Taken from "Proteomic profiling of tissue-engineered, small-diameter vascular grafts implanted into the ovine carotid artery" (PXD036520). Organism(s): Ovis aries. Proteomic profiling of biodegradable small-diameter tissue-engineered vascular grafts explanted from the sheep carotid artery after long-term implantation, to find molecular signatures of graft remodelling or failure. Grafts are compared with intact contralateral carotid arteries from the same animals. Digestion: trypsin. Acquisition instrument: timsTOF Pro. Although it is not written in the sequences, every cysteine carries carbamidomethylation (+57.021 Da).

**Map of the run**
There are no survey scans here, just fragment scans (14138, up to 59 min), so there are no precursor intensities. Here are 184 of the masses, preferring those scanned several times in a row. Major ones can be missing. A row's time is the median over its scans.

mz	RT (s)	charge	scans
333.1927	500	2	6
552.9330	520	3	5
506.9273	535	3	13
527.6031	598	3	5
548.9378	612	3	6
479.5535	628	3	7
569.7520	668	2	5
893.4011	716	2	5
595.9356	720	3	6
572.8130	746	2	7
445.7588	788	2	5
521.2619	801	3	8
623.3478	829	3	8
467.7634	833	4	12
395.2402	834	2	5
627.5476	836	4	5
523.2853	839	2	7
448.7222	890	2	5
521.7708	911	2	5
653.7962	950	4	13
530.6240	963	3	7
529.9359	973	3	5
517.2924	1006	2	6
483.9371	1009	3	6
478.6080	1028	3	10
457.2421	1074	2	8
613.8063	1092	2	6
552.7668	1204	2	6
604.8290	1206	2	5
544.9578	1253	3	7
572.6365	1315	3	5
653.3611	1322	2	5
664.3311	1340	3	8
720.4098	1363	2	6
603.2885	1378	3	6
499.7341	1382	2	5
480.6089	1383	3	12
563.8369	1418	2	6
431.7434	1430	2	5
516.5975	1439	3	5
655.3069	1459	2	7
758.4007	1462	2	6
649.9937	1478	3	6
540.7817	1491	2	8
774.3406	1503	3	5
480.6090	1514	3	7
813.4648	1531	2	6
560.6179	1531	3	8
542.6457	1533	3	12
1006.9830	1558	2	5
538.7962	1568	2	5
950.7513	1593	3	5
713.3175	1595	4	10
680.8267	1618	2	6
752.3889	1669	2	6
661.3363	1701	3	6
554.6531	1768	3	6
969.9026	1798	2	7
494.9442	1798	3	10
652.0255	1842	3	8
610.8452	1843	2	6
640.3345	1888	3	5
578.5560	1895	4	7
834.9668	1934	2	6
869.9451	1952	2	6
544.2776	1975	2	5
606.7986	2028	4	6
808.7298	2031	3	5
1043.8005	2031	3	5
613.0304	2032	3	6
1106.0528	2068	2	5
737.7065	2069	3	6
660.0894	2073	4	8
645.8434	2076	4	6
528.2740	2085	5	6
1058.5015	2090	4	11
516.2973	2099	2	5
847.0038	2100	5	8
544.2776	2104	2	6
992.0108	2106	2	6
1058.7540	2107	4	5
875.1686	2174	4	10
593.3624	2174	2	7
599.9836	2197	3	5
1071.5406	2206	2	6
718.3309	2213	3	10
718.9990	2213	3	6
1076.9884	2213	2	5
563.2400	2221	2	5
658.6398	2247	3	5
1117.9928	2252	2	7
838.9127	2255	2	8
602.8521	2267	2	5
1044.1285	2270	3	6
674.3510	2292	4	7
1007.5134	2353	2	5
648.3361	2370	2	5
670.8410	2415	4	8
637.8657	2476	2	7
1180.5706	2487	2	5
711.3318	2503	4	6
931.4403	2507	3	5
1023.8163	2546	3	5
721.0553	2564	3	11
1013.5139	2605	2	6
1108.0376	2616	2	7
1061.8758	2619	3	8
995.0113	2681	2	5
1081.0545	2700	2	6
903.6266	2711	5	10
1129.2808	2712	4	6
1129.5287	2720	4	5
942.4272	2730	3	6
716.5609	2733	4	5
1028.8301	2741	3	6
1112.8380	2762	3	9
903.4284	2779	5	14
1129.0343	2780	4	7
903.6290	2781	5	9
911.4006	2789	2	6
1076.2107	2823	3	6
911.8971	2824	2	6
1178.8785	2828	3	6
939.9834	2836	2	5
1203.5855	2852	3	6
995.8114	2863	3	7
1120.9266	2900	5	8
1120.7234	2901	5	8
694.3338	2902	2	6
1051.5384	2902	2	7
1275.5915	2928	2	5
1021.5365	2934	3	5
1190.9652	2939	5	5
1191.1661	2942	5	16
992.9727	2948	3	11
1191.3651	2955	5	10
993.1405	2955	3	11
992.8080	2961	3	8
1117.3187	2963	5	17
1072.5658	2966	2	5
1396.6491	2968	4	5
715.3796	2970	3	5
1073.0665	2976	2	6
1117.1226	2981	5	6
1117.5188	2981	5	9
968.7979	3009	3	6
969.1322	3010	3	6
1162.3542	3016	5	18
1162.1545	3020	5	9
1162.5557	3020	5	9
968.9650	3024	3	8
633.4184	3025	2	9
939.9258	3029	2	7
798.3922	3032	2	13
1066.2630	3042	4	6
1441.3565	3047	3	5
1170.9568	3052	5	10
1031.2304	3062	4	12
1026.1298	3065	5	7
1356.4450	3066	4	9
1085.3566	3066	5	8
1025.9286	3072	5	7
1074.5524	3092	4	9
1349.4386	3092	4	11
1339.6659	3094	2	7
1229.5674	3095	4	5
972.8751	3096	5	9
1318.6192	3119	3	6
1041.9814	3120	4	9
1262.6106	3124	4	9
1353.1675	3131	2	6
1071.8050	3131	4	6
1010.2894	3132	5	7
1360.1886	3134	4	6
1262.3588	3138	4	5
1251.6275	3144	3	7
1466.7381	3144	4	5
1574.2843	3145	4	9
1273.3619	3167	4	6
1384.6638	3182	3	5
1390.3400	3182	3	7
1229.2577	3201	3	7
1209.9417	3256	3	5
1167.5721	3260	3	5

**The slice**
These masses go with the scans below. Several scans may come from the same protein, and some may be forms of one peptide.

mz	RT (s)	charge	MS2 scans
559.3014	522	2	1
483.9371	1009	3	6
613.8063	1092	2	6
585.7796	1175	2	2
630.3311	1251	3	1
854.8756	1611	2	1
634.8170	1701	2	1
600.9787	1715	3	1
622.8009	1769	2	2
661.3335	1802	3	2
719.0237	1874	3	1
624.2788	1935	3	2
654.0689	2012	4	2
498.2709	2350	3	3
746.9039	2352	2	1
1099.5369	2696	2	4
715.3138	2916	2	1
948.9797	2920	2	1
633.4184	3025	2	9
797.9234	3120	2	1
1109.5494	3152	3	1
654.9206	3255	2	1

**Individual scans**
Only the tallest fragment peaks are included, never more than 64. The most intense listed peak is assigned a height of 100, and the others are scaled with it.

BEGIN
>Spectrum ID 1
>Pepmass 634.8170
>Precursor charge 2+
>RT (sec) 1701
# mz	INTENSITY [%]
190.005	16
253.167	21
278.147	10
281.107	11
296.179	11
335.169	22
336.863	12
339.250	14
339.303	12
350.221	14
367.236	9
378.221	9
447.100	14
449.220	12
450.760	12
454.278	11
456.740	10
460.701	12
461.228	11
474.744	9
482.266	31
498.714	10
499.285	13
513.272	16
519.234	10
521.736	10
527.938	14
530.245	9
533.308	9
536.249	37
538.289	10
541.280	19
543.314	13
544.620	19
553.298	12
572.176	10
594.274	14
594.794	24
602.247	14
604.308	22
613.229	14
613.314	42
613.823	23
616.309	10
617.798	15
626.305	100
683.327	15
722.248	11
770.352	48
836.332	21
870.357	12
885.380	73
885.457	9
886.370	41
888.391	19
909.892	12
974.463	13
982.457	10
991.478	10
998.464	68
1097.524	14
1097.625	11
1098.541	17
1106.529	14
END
Marked peaks:
mz,ion
335.169,y3 +GMK
449.220,y4 +N
536.249,y5 +S
683.327,y6 +F
770.352,y7 +S
885.380,y8 +D
998.464,y9 +L
1097.524,y10 +V
499.285,b4
991.478,b9
253.167,b2-H2O
367.236,b3-NH3
482.266,b4-NH3
974.463,b9-NH3
626.305,prec-NH3++
Suggested sequence: [+43.0058]-KVLDSFSNGMK 0.85; none of these 0.15

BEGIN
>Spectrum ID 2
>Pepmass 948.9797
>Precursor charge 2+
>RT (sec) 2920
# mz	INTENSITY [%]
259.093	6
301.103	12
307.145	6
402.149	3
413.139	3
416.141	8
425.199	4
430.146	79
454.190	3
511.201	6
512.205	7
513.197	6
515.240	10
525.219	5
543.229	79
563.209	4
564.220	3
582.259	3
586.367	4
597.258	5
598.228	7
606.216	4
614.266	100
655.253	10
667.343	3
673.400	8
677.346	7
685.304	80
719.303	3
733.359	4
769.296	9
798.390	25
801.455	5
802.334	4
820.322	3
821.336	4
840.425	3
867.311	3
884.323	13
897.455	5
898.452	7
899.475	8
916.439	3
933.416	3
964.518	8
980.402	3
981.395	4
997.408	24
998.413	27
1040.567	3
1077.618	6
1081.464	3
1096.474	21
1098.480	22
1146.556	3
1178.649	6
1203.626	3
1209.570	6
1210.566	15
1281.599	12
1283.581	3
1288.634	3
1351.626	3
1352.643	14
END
Marked peaks:
mz,ion
586.367,y5
673.400,y6 +S
801.455,y7 +Q
964.518,y8 +Y
1077.618,y9 +L
1178.649,y10 +T
606.216,b5
719.303,b6 +L
802.334,b7-H2O
Suggested sequence: [+43.0058]-FQDGDLTLYQSNAILR 0.40; none of these 0.60

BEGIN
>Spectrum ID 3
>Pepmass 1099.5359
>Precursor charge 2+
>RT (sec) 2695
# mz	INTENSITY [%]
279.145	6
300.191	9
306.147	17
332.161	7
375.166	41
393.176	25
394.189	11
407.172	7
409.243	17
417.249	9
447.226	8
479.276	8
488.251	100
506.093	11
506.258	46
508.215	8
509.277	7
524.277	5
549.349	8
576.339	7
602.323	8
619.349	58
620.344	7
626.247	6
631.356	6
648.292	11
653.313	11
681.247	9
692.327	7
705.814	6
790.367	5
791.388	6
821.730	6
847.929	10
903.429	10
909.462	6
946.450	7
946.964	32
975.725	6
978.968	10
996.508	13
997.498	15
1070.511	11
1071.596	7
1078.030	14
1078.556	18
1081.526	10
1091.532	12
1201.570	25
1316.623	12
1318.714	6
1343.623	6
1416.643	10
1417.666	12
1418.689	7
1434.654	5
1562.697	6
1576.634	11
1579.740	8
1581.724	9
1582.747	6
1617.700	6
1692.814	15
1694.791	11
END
Marked peaks:
mz,ion
409.243,y3 +YVK
524.277,y4 +D
653.313,y5 +E
909.462,y8 +AGK
1201.570,y10 +YE
1416.643,y12 +TN
1579.740,y13 +Y
790.367,y13++
1692.814,y14 +I
946.964,y16++ +SL
996.508,y17++ +V
306.147,b2 +[+43.0058]-YV
393.176,b3 +S
506.258,b4 +L
619.349,b5 +I
997.498,b8 +YTN
1417.666,b12
1562.697,y13-NH3
375.166,b3-H2O
488.251,b4-H2O
1343.623,b11-NH3
300.191,int(VSL)
Suggested sequence: [+43.0058]-YVSLIYTNYEAGKEDYVK 0.90

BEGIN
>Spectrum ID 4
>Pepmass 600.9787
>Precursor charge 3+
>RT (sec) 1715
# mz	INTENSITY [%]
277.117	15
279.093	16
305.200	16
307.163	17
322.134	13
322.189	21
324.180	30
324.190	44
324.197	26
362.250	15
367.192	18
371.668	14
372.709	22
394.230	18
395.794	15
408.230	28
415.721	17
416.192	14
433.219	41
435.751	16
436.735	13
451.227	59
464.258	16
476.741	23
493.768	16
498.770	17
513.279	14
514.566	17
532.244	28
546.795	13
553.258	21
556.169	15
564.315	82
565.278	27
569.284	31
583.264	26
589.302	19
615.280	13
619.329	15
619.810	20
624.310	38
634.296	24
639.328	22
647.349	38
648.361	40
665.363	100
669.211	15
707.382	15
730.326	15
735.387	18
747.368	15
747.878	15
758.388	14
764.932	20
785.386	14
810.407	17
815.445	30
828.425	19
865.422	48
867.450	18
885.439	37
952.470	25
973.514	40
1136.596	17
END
Marked peaks:
mz,ion
322.189,y2 +FR
451.227,y3 +E
564.315,y4 +L
665.363,y5 +T
828.425,y6 +Y
885.439,y7 +G
647.349,b6
324.180,b6++
372.709,b7++ +P
815.445,b8 +A
408.230,b8++
973.514,b10 +TG
1136.596,b11 +Y
433.219,y3-H2O
810.407,y6-H2O
867.450,y7-H2O
569.284,y10-NH3++
277.117,int(EF)
Suggested sequence: LVAHPEPATGYTLEFR 0.99

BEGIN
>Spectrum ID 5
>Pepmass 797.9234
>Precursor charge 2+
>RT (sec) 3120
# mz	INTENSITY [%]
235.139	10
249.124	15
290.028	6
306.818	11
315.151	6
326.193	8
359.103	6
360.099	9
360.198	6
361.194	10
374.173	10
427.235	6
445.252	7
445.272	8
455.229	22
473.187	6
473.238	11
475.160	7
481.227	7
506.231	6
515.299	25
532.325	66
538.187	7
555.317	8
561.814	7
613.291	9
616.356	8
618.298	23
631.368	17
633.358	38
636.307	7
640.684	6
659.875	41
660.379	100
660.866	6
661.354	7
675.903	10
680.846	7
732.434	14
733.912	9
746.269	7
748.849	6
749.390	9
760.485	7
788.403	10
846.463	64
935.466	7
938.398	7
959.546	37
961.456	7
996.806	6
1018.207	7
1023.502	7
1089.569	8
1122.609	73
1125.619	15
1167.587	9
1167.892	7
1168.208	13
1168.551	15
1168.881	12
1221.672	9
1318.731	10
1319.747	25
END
Marked peaks:
mz,ion
532.325,y4
660.379,y5 +Q
846.463,y6 +W
959.546,y7 +L
1122.609,y8 +Y
561.814,y8++
1221.672,y9 +V
1318.731,y10 +P
659.875,y10++
374.173,b3 +EFP
473.238,b4 +V
636.307,b5 +Y
749.390,b6 +L
935.466,b7 +W
515.299,y4-NH3
455.229,b4-H2O
618.298,b5-H2O
249.124,a2
Suggested sequence: EFPVYLWQPFLR 0.99

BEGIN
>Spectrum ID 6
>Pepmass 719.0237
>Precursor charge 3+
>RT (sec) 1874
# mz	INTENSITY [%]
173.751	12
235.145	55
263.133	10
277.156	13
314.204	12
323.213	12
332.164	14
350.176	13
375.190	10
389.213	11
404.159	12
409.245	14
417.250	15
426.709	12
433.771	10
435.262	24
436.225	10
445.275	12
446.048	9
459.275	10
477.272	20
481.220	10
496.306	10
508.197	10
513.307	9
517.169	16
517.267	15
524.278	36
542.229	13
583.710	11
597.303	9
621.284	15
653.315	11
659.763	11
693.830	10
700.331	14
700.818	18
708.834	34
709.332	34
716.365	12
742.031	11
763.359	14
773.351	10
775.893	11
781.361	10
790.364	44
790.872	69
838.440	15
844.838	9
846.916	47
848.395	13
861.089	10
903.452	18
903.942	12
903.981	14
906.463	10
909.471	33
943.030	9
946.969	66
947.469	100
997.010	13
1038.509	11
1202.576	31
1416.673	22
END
Compared with scan 3, the neutral mass is about 43.01 Da lighter. Shared peaks include scan 3's y3, y4, y5, y8, y12, y13++ and y16++. Shifted by that mass: that scan's b3 to 350.176.
Marked peaks:
mz,ion
409.245,y3 +YVK
524.278,y4 +D
653.315,y5 +E
838.440,y7 +GK
909.471,y8 +A
1038.509,y9 +E
1416.673,y12 +TNY
708.834,y12++
790.364,y13++ +Y
846.916,y14++ +I
903.452,y15++ +L
946.969,y16++ +S
350.176,b3 +YVS
700.331,y12-NH3++
781.361,y13-H2O++
332.164,b3-H2O
235.145,a2
477.272,int(SLIY)
542.229,int(YTNY)
709.332,y12++ iso1
790.872,y13++ iso1
947.469,y16++ iso1
Suggested sequence: YVSLIYTNYEAGKEDYVK 0.99

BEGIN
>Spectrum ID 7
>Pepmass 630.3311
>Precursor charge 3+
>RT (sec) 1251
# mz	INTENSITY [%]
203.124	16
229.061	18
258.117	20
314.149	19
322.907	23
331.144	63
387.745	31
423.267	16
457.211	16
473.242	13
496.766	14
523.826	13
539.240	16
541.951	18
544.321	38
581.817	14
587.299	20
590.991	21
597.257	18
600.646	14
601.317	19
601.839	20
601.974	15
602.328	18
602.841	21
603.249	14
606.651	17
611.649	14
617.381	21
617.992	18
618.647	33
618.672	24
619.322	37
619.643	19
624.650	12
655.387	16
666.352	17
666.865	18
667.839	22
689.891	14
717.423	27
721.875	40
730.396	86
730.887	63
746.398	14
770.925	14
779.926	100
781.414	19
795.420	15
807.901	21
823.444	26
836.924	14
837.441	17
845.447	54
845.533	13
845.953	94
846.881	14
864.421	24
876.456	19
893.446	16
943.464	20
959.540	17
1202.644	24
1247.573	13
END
Marked peaks:
mz,ion
717.423,y6
845.533,y7 +K
423.267,y7++
544.321,y9++ +LE
601.839,y10++ +D
666.352,y11++ +E
730.396,y12++ +Q
779.926,y13++ +V
845.447,y14++ +M
606.651,y15+++ +Q
331.144,b3 +AQM
721.875,y12-NH3++
770.925,y13-H2O++
836.924,y14-NH3++
624.650,prec-NH3+++
845.953,y14++ iso1
Suggested sequence: AQMVQEDLEKTRAELK 0.99

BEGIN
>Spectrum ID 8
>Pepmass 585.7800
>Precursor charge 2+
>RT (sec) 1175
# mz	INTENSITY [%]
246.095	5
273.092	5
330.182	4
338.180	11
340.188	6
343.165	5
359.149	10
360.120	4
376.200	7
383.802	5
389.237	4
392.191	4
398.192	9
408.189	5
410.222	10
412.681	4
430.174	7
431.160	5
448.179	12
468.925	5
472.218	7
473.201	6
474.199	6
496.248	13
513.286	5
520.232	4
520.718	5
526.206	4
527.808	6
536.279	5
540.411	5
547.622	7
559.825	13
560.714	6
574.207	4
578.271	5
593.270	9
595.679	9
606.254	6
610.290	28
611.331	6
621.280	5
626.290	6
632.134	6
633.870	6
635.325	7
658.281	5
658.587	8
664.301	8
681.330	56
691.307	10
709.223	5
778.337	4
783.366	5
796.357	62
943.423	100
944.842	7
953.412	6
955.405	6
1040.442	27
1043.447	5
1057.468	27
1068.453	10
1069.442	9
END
Marked peaks:
mz,ion
338.180,y2 +YR
496.248,y4 +SA
610.290,y5 +N
681.330,y6 +A
796.357,y7 +D
943.423,y8 +F
472.218,y8++
1057.468,y9 +N
392.191,y3-NH3
593.270,y5-NH3
664.301,y6-NH3
778.337,y7-H2O
1040.442,y9-NH3
520.232,y9-H2O++
520.718,y9-NH3++
473.201,b4-NH3
658.281,b6-NH3
448.179,int(NFDA)
Suggested sequence: INFDANSAYR 0.99

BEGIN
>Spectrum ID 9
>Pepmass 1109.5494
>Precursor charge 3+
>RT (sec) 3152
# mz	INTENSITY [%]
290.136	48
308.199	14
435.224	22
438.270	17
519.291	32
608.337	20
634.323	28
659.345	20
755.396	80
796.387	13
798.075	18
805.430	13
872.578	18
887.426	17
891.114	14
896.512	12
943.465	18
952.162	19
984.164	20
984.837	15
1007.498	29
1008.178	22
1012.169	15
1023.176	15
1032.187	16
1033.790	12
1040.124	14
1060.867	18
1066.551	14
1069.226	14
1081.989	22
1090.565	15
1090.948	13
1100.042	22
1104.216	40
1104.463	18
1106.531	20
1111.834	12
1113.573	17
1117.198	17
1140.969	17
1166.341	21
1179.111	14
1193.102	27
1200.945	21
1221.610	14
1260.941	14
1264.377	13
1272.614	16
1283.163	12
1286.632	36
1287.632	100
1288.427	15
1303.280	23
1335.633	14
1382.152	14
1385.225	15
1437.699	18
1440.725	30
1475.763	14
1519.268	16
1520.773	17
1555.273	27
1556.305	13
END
Marked peaks:
mz,ion
290.136,y3 +AAE
755.396,y8
943.465,y10 +GM
1106.531,y11 +Y
435.224,b4
1286.632,b22++
1475.763,b26++
1519.268,b27++ +S
1437.699,y26-H2O++
1272.614,b11-H2O
1066.551,b18-H2O++
308.199,int(PPL)
Suggested sequence: SSFLPEDEKKELLDLLYEAYGMPPLASAAE 0.60; none of these 0.40

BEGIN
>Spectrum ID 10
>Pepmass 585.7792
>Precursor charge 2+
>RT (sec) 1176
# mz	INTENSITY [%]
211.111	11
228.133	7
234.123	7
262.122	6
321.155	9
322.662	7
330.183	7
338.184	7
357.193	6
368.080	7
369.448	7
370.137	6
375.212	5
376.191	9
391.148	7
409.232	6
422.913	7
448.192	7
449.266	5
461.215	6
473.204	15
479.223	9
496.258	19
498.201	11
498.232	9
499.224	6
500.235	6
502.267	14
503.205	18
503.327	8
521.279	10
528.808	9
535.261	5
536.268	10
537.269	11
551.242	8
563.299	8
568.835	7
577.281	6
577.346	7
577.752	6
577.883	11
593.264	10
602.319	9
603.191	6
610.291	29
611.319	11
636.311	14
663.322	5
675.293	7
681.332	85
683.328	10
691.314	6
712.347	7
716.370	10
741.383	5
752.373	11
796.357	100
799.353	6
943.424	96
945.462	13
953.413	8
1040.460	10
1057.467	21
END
Same precursor as scan 8 and at about the same time. Recurring here: scan 8's y2, y4, y5, y6, y7, y8 and y9.
Marked peaks:
mz,ion
338.184,y2 +YR
496.258,y4 +SA
610.291,y5 +N
681.332,y6 +A
796.357,y7 +D
943.424,y8 +F
1057.467,y9 +N
228.133,b2 +IN
321.155,y2-NH3
479.223,y4-NH3
593.264,y5-NH3
663.322,y6-H2O
1040.460,y9-NH3
211.111,b2-NH3
357.193,b3-H2O
473.204,b4-NH3
Suggested sequence: INFDANSAYR 0.99

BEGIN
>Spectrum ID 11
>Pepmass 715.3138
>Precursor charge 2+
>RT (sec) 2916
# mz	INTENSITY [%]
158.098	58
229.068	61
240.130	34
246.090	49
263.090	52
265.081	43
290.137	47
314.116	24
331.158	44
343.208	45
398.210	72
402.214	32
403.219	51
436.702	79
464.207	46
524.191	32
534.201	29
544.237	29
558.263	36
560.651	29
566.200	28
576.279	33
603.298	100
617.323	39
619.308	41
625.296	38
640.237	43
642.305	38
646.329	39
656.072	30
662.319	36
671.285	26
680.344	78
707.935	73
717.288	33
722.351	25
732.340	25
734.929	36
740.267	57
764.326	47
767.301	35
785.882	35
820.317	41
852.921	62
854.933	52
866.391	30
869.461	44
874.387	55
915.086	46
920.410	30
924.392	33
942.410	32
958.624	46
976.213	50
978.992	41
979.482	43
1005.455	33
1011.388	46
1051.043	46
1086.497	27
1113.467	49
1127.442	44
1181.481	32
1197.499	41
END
Marked peaks:
mz,ion
1127.442,b10
1181.481,y11-H2O
732.340,b7-H2O
Suggested sequence: MVGSVEFDMMNAV 0.60; none of these 0.40

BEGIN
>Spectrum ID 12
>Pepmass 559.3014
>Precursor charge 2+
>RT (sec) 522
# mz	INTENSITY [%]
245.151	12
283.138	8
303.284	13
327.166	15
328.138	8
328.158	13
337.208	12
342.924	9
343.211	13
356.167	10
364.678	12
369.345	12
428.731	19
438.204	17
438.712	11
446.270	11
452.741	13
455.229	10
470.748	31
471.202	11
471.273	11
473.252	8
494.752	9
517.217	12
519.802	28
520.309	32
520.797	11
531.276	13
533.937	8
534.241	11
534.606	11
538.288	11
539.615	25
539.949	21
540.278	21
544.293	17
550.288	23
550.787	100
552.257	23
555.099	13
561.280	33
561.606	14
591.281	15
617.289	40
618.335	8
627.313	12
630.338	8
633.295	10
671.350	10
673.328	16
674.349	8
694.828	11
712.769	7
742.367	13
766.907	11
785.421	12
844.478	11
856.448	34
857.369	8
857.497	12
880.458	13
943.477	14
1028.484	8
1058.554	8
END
Marked peaks:
mz,ion
446.270,y4
343.211,b3 +RVS
785.421,b7
856.448,b8 +A
428.731,b8++
943.477,b9 +S
455.229,b4-NH3
328.158,b6-NH3++
550.288,prec-H2O++
550.787,prec-NH3++
Suggested sequence: RVSEAELASR 0.98

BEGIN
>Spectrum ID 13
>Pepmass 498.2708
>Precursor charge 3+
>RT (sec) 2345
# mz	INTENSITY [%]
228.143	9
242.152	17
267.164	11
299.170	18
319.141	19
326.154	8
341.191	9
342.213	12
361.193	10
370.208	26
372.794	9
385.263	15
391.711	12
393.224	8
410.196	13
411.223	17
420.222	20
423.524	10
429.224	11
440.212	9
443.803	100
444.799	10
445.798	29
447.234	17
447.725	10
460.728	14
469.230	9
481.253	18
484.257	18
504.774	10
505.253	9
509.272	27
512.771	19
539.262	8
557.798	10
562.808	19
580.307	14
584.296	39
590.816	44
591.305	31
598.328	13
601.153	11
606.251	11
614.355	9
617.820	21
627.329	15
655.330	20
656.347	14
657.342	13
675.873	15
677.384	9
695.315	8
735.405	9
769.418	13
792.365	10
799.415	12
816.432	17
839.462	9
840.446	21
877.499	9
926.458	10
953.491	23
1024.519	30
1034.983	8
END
Marked peaks:
mz,ion
319.141,y2 +YH
447.234,y3 +K
584.296,y4 +H
655.330,y5 +A
839.462,y7 +AL
420.222,y7++
953.491,y8 +N
1024.519,y9 +A
512.771,y9++
590.816,y11++ +GV
675.873,y13++ +VA
242.152,b2 +[+43.0058]-VV
370.208,b4 +AG
429.224,y3-H2O
617.820,y12-NH3++
342.213,a4
299.170,int(NAL)
393.224,int(ALAH)
Suggested sequence: [+43.0058]-VVAGVANALAHKYH 0.85; none of these 0.15

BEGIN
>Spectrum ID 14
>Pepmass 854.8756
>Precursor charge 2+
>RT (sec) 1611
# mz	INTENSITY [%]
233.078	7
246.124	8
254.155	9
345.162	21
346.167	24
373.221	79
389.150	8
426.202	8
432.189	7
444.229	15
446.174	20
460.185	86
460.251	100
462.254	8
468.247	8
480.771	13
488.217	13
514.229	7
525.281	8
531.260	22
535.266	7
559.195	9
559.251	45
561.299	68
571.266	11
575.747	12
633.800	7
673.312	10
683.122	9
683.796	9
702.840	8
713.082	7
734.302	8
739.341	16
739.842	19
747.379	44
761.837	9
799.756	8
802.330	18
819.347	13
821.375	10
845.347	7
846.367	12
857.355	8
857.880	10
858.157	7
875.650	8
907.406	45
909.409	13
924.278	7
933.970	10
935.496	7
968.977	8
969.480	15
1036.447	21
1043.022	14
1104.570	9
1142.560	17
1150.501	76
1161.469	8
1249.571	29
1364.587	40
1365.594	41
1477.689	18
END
Marked peaks:
mz,ion
373.221,y3 +PTR
460.251,y4 +S
561.299,y5 +T
747.379,y6 +W
907.406,y7 +C
1036.447,y8 +E
1150.501,y9 +N
575.747,y9++
1249.571,y10 +V
1364.587,y11 +D
1477.689,y12 +I
739.341,y12++
819.347,y13++ +C
345.162,b3 +ACI
460.185,b4 +D
559.251,b5 +V
802.330,b7 +NE
432.189,a4
531.260,a5
846.367,prec-NH3++
389.150,int(CID)
488.217,int(CIDV)
739.842,y12++ iso1
1365.594,y11 iso1
Suggested sequence: ACIDVNECWTSPTR 0.99

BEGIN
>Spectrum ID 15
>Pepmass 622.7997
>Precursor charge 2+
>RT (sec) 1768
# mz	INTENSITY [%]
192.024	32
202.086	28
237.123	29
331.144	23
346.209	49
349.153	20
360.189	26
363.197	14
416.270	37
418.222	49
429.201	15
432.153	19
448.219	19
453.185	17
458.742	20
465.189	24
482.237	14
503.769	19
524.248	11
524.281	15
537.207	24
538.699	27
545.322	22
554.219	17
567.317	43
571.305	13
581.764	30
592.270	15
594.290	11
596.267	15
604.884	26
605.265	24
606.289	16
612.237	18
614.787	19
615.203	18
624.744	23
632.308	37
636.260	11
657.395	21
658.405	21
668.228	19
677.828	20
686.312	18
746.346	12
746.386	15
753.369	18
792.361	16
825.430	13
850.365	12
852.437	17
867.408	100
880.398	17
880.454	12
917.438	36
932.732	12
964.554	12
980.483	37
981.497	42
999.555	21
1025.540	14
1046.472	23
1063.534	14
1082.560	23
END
Marked peaks:
mz,ion
346.209,y3 +AQK
606.289,y5 +EM
753.369,y6 +F
867.408,y7 +N
980.483,y8 +L
850.365,y7-NH3
482.237,y8-NH3++
1063.534,y9-H2O
360.189,b3-H2O
237.123,a2
331.144,int(MAQ)
Suggested sequence: YTLNFEMAQK 0.99

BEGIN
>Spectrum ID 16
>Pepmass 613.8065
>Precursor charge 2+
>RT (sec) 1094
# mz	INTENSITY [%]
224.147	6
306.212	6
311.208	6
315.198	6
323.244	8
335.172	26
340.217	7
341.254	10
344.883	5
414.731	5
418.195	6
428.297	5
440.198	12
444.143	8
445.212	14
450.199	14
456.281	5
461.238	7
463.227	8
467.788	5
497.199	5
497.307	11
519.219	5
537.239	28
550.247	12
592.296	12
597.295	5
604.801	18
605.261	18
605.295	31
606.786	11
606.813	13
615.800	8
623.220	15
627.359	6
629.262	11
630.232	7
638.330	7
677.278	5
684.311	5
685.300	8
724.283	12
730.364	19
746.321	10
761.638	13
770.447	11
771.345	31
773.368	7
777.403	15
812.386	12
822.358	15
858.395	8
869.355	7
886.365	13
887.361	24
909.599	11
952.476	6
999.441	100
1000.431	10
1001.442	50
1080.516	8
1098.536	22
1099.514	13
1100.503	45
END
Marked peaks:
mz,ion
335.172,y3 +GMK
450.199,y4 +N[+0.9840]
537.239,y5 +S
684.311,y6 +F
771.345,y7 +S
886.365,y8 +D
999.441,y9 +L
341.254,b3 +KVL
456.281,b4 +D
777.403,b7 +SFS
1080.516,b10 +N[+0.9840]GM
519.219,y5-H2O
323.244,b3-H2O
604.801,prec-H2O++
605.295,prec-NH3++
Suggested sequence: KVLDSFSN[+0.9840]GMK 0.98

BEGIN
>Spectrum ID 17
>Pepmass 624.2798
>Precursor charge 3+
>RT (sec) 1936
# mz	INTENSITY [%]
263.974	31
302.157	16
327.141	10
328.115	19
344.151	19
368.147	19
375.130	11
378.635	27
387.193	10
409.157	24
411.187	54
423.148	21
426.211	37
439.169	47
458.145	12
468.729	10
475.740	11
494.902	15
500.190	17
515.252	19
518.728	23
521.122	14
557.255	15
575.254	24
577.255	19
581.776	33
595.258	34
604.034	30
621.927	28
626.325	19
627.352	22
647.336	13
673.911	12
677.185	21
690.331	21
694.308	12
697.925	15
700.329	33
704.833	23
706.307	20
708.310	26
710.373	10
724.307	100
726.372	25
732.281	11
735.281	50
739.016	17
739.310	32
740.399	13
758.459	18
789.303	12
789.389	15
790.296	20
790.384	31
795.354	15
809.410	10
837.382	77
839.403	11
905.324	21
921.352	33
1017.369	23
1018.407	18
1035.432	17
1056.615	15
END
Marked peaks:
mz,ion
327.141,y3 +HGN
575.254,y5 +TF
735.281,y6 +C
368.147,y6++
921.352,y8 +DA
411.187,b3 +HCL
595.258,b5 +PS
724.307,b6 +E
837.382,b7 +L
475.740,b8++ +L
557.255,y5-H2O
789.303,y7-NH3
577.255,b5-H2O
706.307,b6-H2O
Suggested sequence: HCLPSELLDACTFHGN 0.99

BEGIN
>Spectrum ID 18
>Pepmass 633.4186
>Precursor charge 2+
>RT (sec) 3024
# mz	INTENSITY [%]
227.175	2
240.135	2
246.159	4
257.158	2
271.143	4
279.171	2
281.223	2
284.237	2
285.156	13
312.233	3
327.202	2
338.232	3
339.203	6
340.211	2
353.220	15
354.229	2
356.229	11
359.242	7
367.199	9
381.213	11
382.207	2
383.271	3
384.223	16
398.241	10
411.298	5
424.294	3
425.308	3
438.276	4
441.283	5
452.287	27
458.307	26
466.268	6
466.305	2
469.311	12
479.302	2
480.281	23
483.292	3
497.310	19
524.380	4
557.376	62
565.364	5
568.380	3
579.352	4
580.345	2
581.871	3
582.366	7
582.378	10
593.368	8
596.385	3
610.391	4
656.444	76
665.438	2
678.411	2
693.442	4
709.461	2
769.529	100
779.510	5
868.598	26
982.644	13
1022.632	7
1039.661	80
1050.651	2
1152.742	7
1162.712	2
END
Marked peaks:
mz,ion
246.159,y2 +AR
359.242,y3 +L
458.307,y4 +V
557.376,y5 +V
656.444,y6 +V
769.529,y7 +L
868.598,y8 +V
982.644,y9 +N
1039.661,y10 +G
1152.742,y11 +L
227.175,b2 +LL
398.241,b4 +GN
497.310,b5 +V
610.391,b6 +L
709.461,b7 +V
441.283,y4-NH3
1022.632,y10-NH3
381.213,b4-NH3
479.302,b5-H2O
480.281,b5-NH3
593.368,b6-NH3
469.311,a5
285.156,int(LGN)
327.202,int(NVL)
384.223,int(LGNV)
411.298,int(VLVV)
Suggested sequence: LLGNVLVVVLAR 0.99

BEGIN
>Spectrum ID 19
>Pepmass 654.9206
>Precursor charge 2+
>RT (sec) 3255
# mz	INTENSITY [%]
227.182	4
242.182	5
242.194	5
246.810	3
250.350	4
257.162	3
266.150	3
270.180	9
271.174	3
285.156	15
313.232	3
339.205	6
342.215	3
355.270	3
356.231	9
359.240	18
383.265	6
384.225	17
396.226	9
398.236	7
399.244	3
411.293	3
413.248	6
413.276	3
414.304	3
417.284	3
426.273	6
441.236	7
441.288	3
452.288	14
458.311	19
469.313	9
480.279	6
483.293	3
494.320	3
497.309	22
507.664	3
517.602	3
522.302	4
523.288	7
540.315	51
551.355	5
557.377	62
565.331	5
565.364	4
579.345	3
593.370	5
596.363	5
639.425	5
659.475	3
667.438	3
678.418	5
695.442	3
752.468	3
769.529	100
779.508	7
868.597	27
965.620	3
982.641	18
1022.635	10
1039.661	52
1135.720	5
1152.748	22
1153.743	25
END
Against scan 18, this peptide measures about 43.00 Da heavier. Recurring here: that scan's y3, y4, y5, y7, y8, y9, y10 and y11. Moved by the same mass: scan 18's b2 to 270.180, b5 to 540.315, b7 to 752.468.
Marked peaks:
mz,ion
359.240,y3 +LAR
458.311,y4 +V
557.377,y5 +V
769.529,y7 +LV
868.597,y8 +V
982.641,y9 +N
1039.661,y10 +G
1152.748,y11 +L
270.180,b2 +[+43.0058]-LL
540.315,b5 +GNV
752.468,b7 +LV
342.215,y3-NH3
639.425,y6-NH3
965.620,y9-NH3
1022.635,y10-NH3
1135.720,y11-NH3
522.302,b5-H2O
523.288,b5-NH3
285.156,int(LGN)
383.265,int(VVLA)
384.225,int(LGNV)
411.293,int(VLVV)
426.273,int(NVLV)
1153.743,y11 iso1
Suggested sequence: [+43.0058]-LLGNVLVVVLAR 0.85; none of these 0.15

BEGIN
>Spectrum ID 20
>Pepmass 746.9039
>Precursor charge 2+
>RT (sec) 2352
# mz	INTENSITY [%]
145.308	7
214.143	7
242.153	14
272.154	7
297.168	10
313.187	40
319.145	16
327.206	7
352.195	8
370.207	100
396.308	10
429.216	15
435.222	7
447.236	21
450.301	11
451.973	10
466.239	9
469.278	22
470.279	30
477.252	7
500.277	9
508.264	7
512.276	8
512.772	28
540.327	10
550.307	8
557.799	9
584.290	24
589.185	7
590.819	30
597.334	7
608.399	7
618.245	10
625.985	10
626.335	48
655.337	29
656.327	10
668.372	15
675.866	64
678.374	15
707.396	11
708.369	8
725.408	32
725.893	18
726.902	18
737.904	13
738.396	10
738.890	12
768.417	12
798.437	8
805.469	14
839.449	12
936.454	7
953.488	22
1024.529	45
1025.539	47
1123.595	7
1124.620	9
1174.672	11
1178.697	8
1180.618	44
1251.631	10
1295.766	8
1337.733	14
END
Same neutral mass as scan 13, at another charge and at about the same time. Recurring here: that scan's y4, y5, y7, y8, y9, y9++, y11++ and y13++.
Marked peaks:
mz,ion
319.145,y2 +YH
447.236,y3 +K
584.290,y4 +H
655.337,y5 +A
768.417,y6 +L
839.449,y7 +A
953.488,y8 +N
477.252,y8++
1024.529,y9 +A
512.772,y9++
1123.595,y10 +V
1180.618,y11 +G
590.819,y11++
626.335,y12++ +A
675.866,y13++ +V
242.153,b2 +[+43.0058]-VV
313.187,b3 +A
370.207,b4 +G
469.278,b5 +V
725.408,b8 +ANA
1174.672,b12
1337.733,b13 +Y
936.454,y8-NH3
352.195,b4-H2O
707.396,b8-H2O
708.369,b8-NH3
737.904,prec-H2O++
738.396,prec-NH3++
1025.539,y9 iso1
Suggested sequence: [+43.0058]-VVAGVANALAHKYH 0.90

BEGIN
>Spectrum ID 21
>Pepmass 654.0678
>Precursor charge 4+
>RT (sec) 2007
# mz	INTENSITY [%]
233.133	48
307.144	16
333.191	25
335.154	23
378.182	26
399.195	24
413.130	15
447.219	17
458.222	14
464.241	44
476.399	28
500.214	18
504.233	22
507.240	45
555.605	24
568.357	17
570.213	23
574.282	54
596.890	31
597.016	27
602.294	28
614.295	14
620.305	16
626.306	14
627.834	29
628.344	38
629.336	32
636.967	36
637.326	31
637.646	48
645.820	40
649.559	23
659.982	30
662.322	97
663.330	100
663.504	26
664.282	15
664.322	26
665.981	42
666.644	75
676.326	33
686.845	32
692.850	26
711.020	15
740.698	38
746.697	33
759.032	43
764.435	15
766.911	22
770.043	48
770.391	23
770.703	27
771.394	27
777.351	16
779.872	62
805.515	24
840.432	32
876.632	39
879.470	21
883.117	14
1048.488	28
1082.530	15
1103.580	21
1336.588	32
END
Marked peaks:
mz,ion
662.322,y5
777.351,y6 +D
507.240,y8++ +HV
627.834,y10++ +KL
636.967,y15+++
665.981,y16+++ +S
770.043,y19+++ +AQL
649.559,prec-H2O++++
Suggested sequence: GTFAQLSELHCDKLHVDPENFR 0.90

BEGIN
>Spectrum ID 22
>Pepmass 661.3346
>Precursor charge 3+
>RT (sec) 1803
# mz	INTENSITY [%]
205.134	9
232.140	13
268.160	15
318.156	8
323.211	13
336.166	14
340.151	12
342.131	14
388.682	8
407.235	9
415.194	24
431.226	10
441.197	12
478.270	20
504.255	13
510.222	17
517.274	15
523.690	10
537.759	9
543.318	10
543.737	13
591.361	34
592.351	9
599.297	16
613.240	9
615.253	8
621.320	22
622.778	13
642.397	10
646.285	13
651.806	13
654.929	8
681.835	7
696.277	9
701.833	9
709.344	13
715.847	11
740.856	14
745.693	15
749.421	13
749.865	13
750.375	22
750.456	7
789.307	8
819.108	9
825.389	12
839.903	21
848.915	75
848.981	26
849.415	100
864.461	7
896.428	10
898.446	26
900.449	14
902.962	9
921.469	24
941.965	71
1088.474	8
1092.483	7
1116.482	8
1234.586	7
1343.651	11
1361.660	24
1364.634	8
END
Marked peaks:
mz,ion
478.270,y4
591.361,y5 +L
749.421,y7 +AS
864.461,y8 +D
921.469,y9 +G
1361.660,y13
749.865,y14++ +H
848.915,y16++ +PT
898.446,y17++ +V
599.297,y17+++
941.965,y18++ +S
1343.651,y13-H2O
740.856,y14-H2O++
839.903,y16-H2O++
268.160,b3-H2O
318.156,int(PTH-H2O)
336.166,int(PTH)
342.131,int(PED)
441.197,int(PEDV)
849.415,y16++ iso1
Suggested sequence: VSVPTHPEDVGDASLTMVK 0.99

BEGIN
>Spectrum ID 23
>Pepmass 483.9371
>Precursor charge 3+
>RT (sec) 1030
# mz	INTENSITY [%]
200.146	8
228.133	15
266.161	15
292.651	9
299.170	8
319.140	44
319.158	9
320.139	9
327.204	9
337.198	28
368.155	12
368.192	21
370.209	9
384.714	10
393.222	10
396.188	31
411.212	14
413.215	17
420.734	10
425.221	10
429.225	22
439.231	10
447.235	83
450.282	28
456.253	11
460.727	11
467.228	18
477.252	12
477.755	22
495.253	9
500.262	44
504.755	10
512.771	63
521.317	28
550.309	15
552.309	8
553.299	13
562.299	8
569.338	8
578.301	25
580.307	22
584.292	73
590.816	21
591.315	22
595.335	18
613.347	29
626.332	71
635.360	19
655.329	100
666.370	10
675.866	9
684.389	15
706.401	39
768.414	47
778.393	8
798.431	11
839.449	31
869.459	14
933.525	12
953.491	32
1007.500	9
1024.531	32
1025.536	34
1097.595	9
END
Relative to scan 13, this peptide measures about 43.00 Da lighter. Recurring here: that scan's y4, y5, y7, y8, y9, y9++, y11++ and y13++. Shifted by that mass: scan 13's b4 to 327.204.
Marked peaks:
mz,ion
319.140,y2 +YH
447.235,y3 +K
584.292,y4 +H
292.651,y4++
655.329,y5 +A
768.414,y6 +L
384.714,y6++
839.449,y7 +A
953.491,y8 +N
477.252,y8++
1024.531,y9 +A
512.771,y9++
562.299,y10++ +V
590.816,y11++ +G
626.332,y12++ +A
675.866,y13++ +V
327.204,b4
429.225,y3-H2O
1007.500,y9-NH3
228.133,int(VAG)
266.161,int(HK)
299.170,int(NAL)
337.198,int(AHK)
370.209,int(ANAL)
393.222,int(ALAH)
450.282,int(LAHK)
500.262,int(AHKY)
591.315,y11++ iso1
1025.536,y9 iso1
Suggested sequence: VVAGVANALAHKYH 0.99

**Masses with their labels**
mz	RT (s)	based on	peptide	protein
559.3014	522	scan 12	RVSEAELASR	FBLN2
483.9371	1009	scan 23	VVAGVANALAHKYH	HBB (or a close relative)
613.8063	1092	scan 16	KVLDSFSN[+0.9840]GMK	HBB (or a close relative)
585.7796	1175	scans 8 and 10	INFDANSAYR	SUCLA2
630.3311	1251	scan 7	AQMVQEDLEKTRAELK	FERM domain-containing protein (A0A836CQ71)
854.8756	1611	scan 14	ACIDVNECWTSPTR	FBLN2
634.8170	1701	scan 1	[+43.0058]-KVLDSFSNGMK	HBB (or a close relative)
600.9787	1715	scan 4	LVAHPEPATGYTLEFR	Fascin (A0A6P7DHG0)
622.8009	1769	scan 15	YTLNFEMAQK	Versican core protein (A0A836AHN1)
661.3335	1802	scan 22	VSVPTHPEDVGDASLTMVK	Versican core protein (A0A836AHN1)
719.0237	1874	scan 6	YVSLIYTNYEAGKEDYVK	Uncharacterized protein (A0AC11EII5)
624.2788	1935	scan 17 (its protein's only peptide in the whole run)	HCLPSELLDACTFHGN	Uncharacterized protein (A0AC11C785) (rests on one peptide)
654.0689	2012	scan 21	GTFAQLSELHCDKLHVDPENFR	HBB (or a close relative)
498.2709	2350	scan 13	[+43.0058]-VVAGVANALAHKYH	HBB (or a close relative)
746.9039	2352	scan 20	[+43.0058]-VVAGVANALAHKYH	HBB (or a close relative)
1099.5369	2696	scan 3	[+43.0058]-YVSLIYTNYEAGKEDYVK	Uncharacterized protein (A0AC11EII5)
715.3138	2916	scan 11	MVGSVEFDMMNAV (uncertain)	STAT1, if the peptide is right
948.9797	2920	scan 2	[+43.0058]-FQDGDLTLYQSNAILR (only a guess)	Uncharacterized protein (A0AC11EII5), if the peptide is right
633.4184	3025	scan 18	LLGNVLVVVLAR	HBB (or a close relative)
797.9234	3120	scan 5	EFPVYLWQPFLR	Niban 1/2/3 domain-containing protein (A0A836CXC7)
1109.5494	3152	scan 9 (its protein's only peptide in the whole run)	SSFLPEDEKKELLDLLYEAYGMPPLASAAE (uncertain)	ADA, if the peptide is right (rests on one peptide)
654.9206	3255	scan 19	[+43.0058]-LLGNVLVVVLAR	HBB (or a close relative)

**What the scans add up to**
- Scans 1, 13, 16, 18, 19, 20, 21 and 23: 4 peptides of Hemoglobin subunit beta (HBB, P02075). These scans cover residues 65-75, 82-115 and 132-145 of its 145 residues. 2 of the peptides could also come from a close relative.
- Scans 12 and 14: 2 peptides of Fibulin 2 (FBLN2, A0AC11DFK7). These scans cover residues 552-561 and 921-934 of its 1207 residues.
- Scans 15 and 22: 2 peptides of Versican core protein (JEQ12_017076, A0A836AHN1). These scans cover residues 159-177 and 219-228 of its 3413 residues.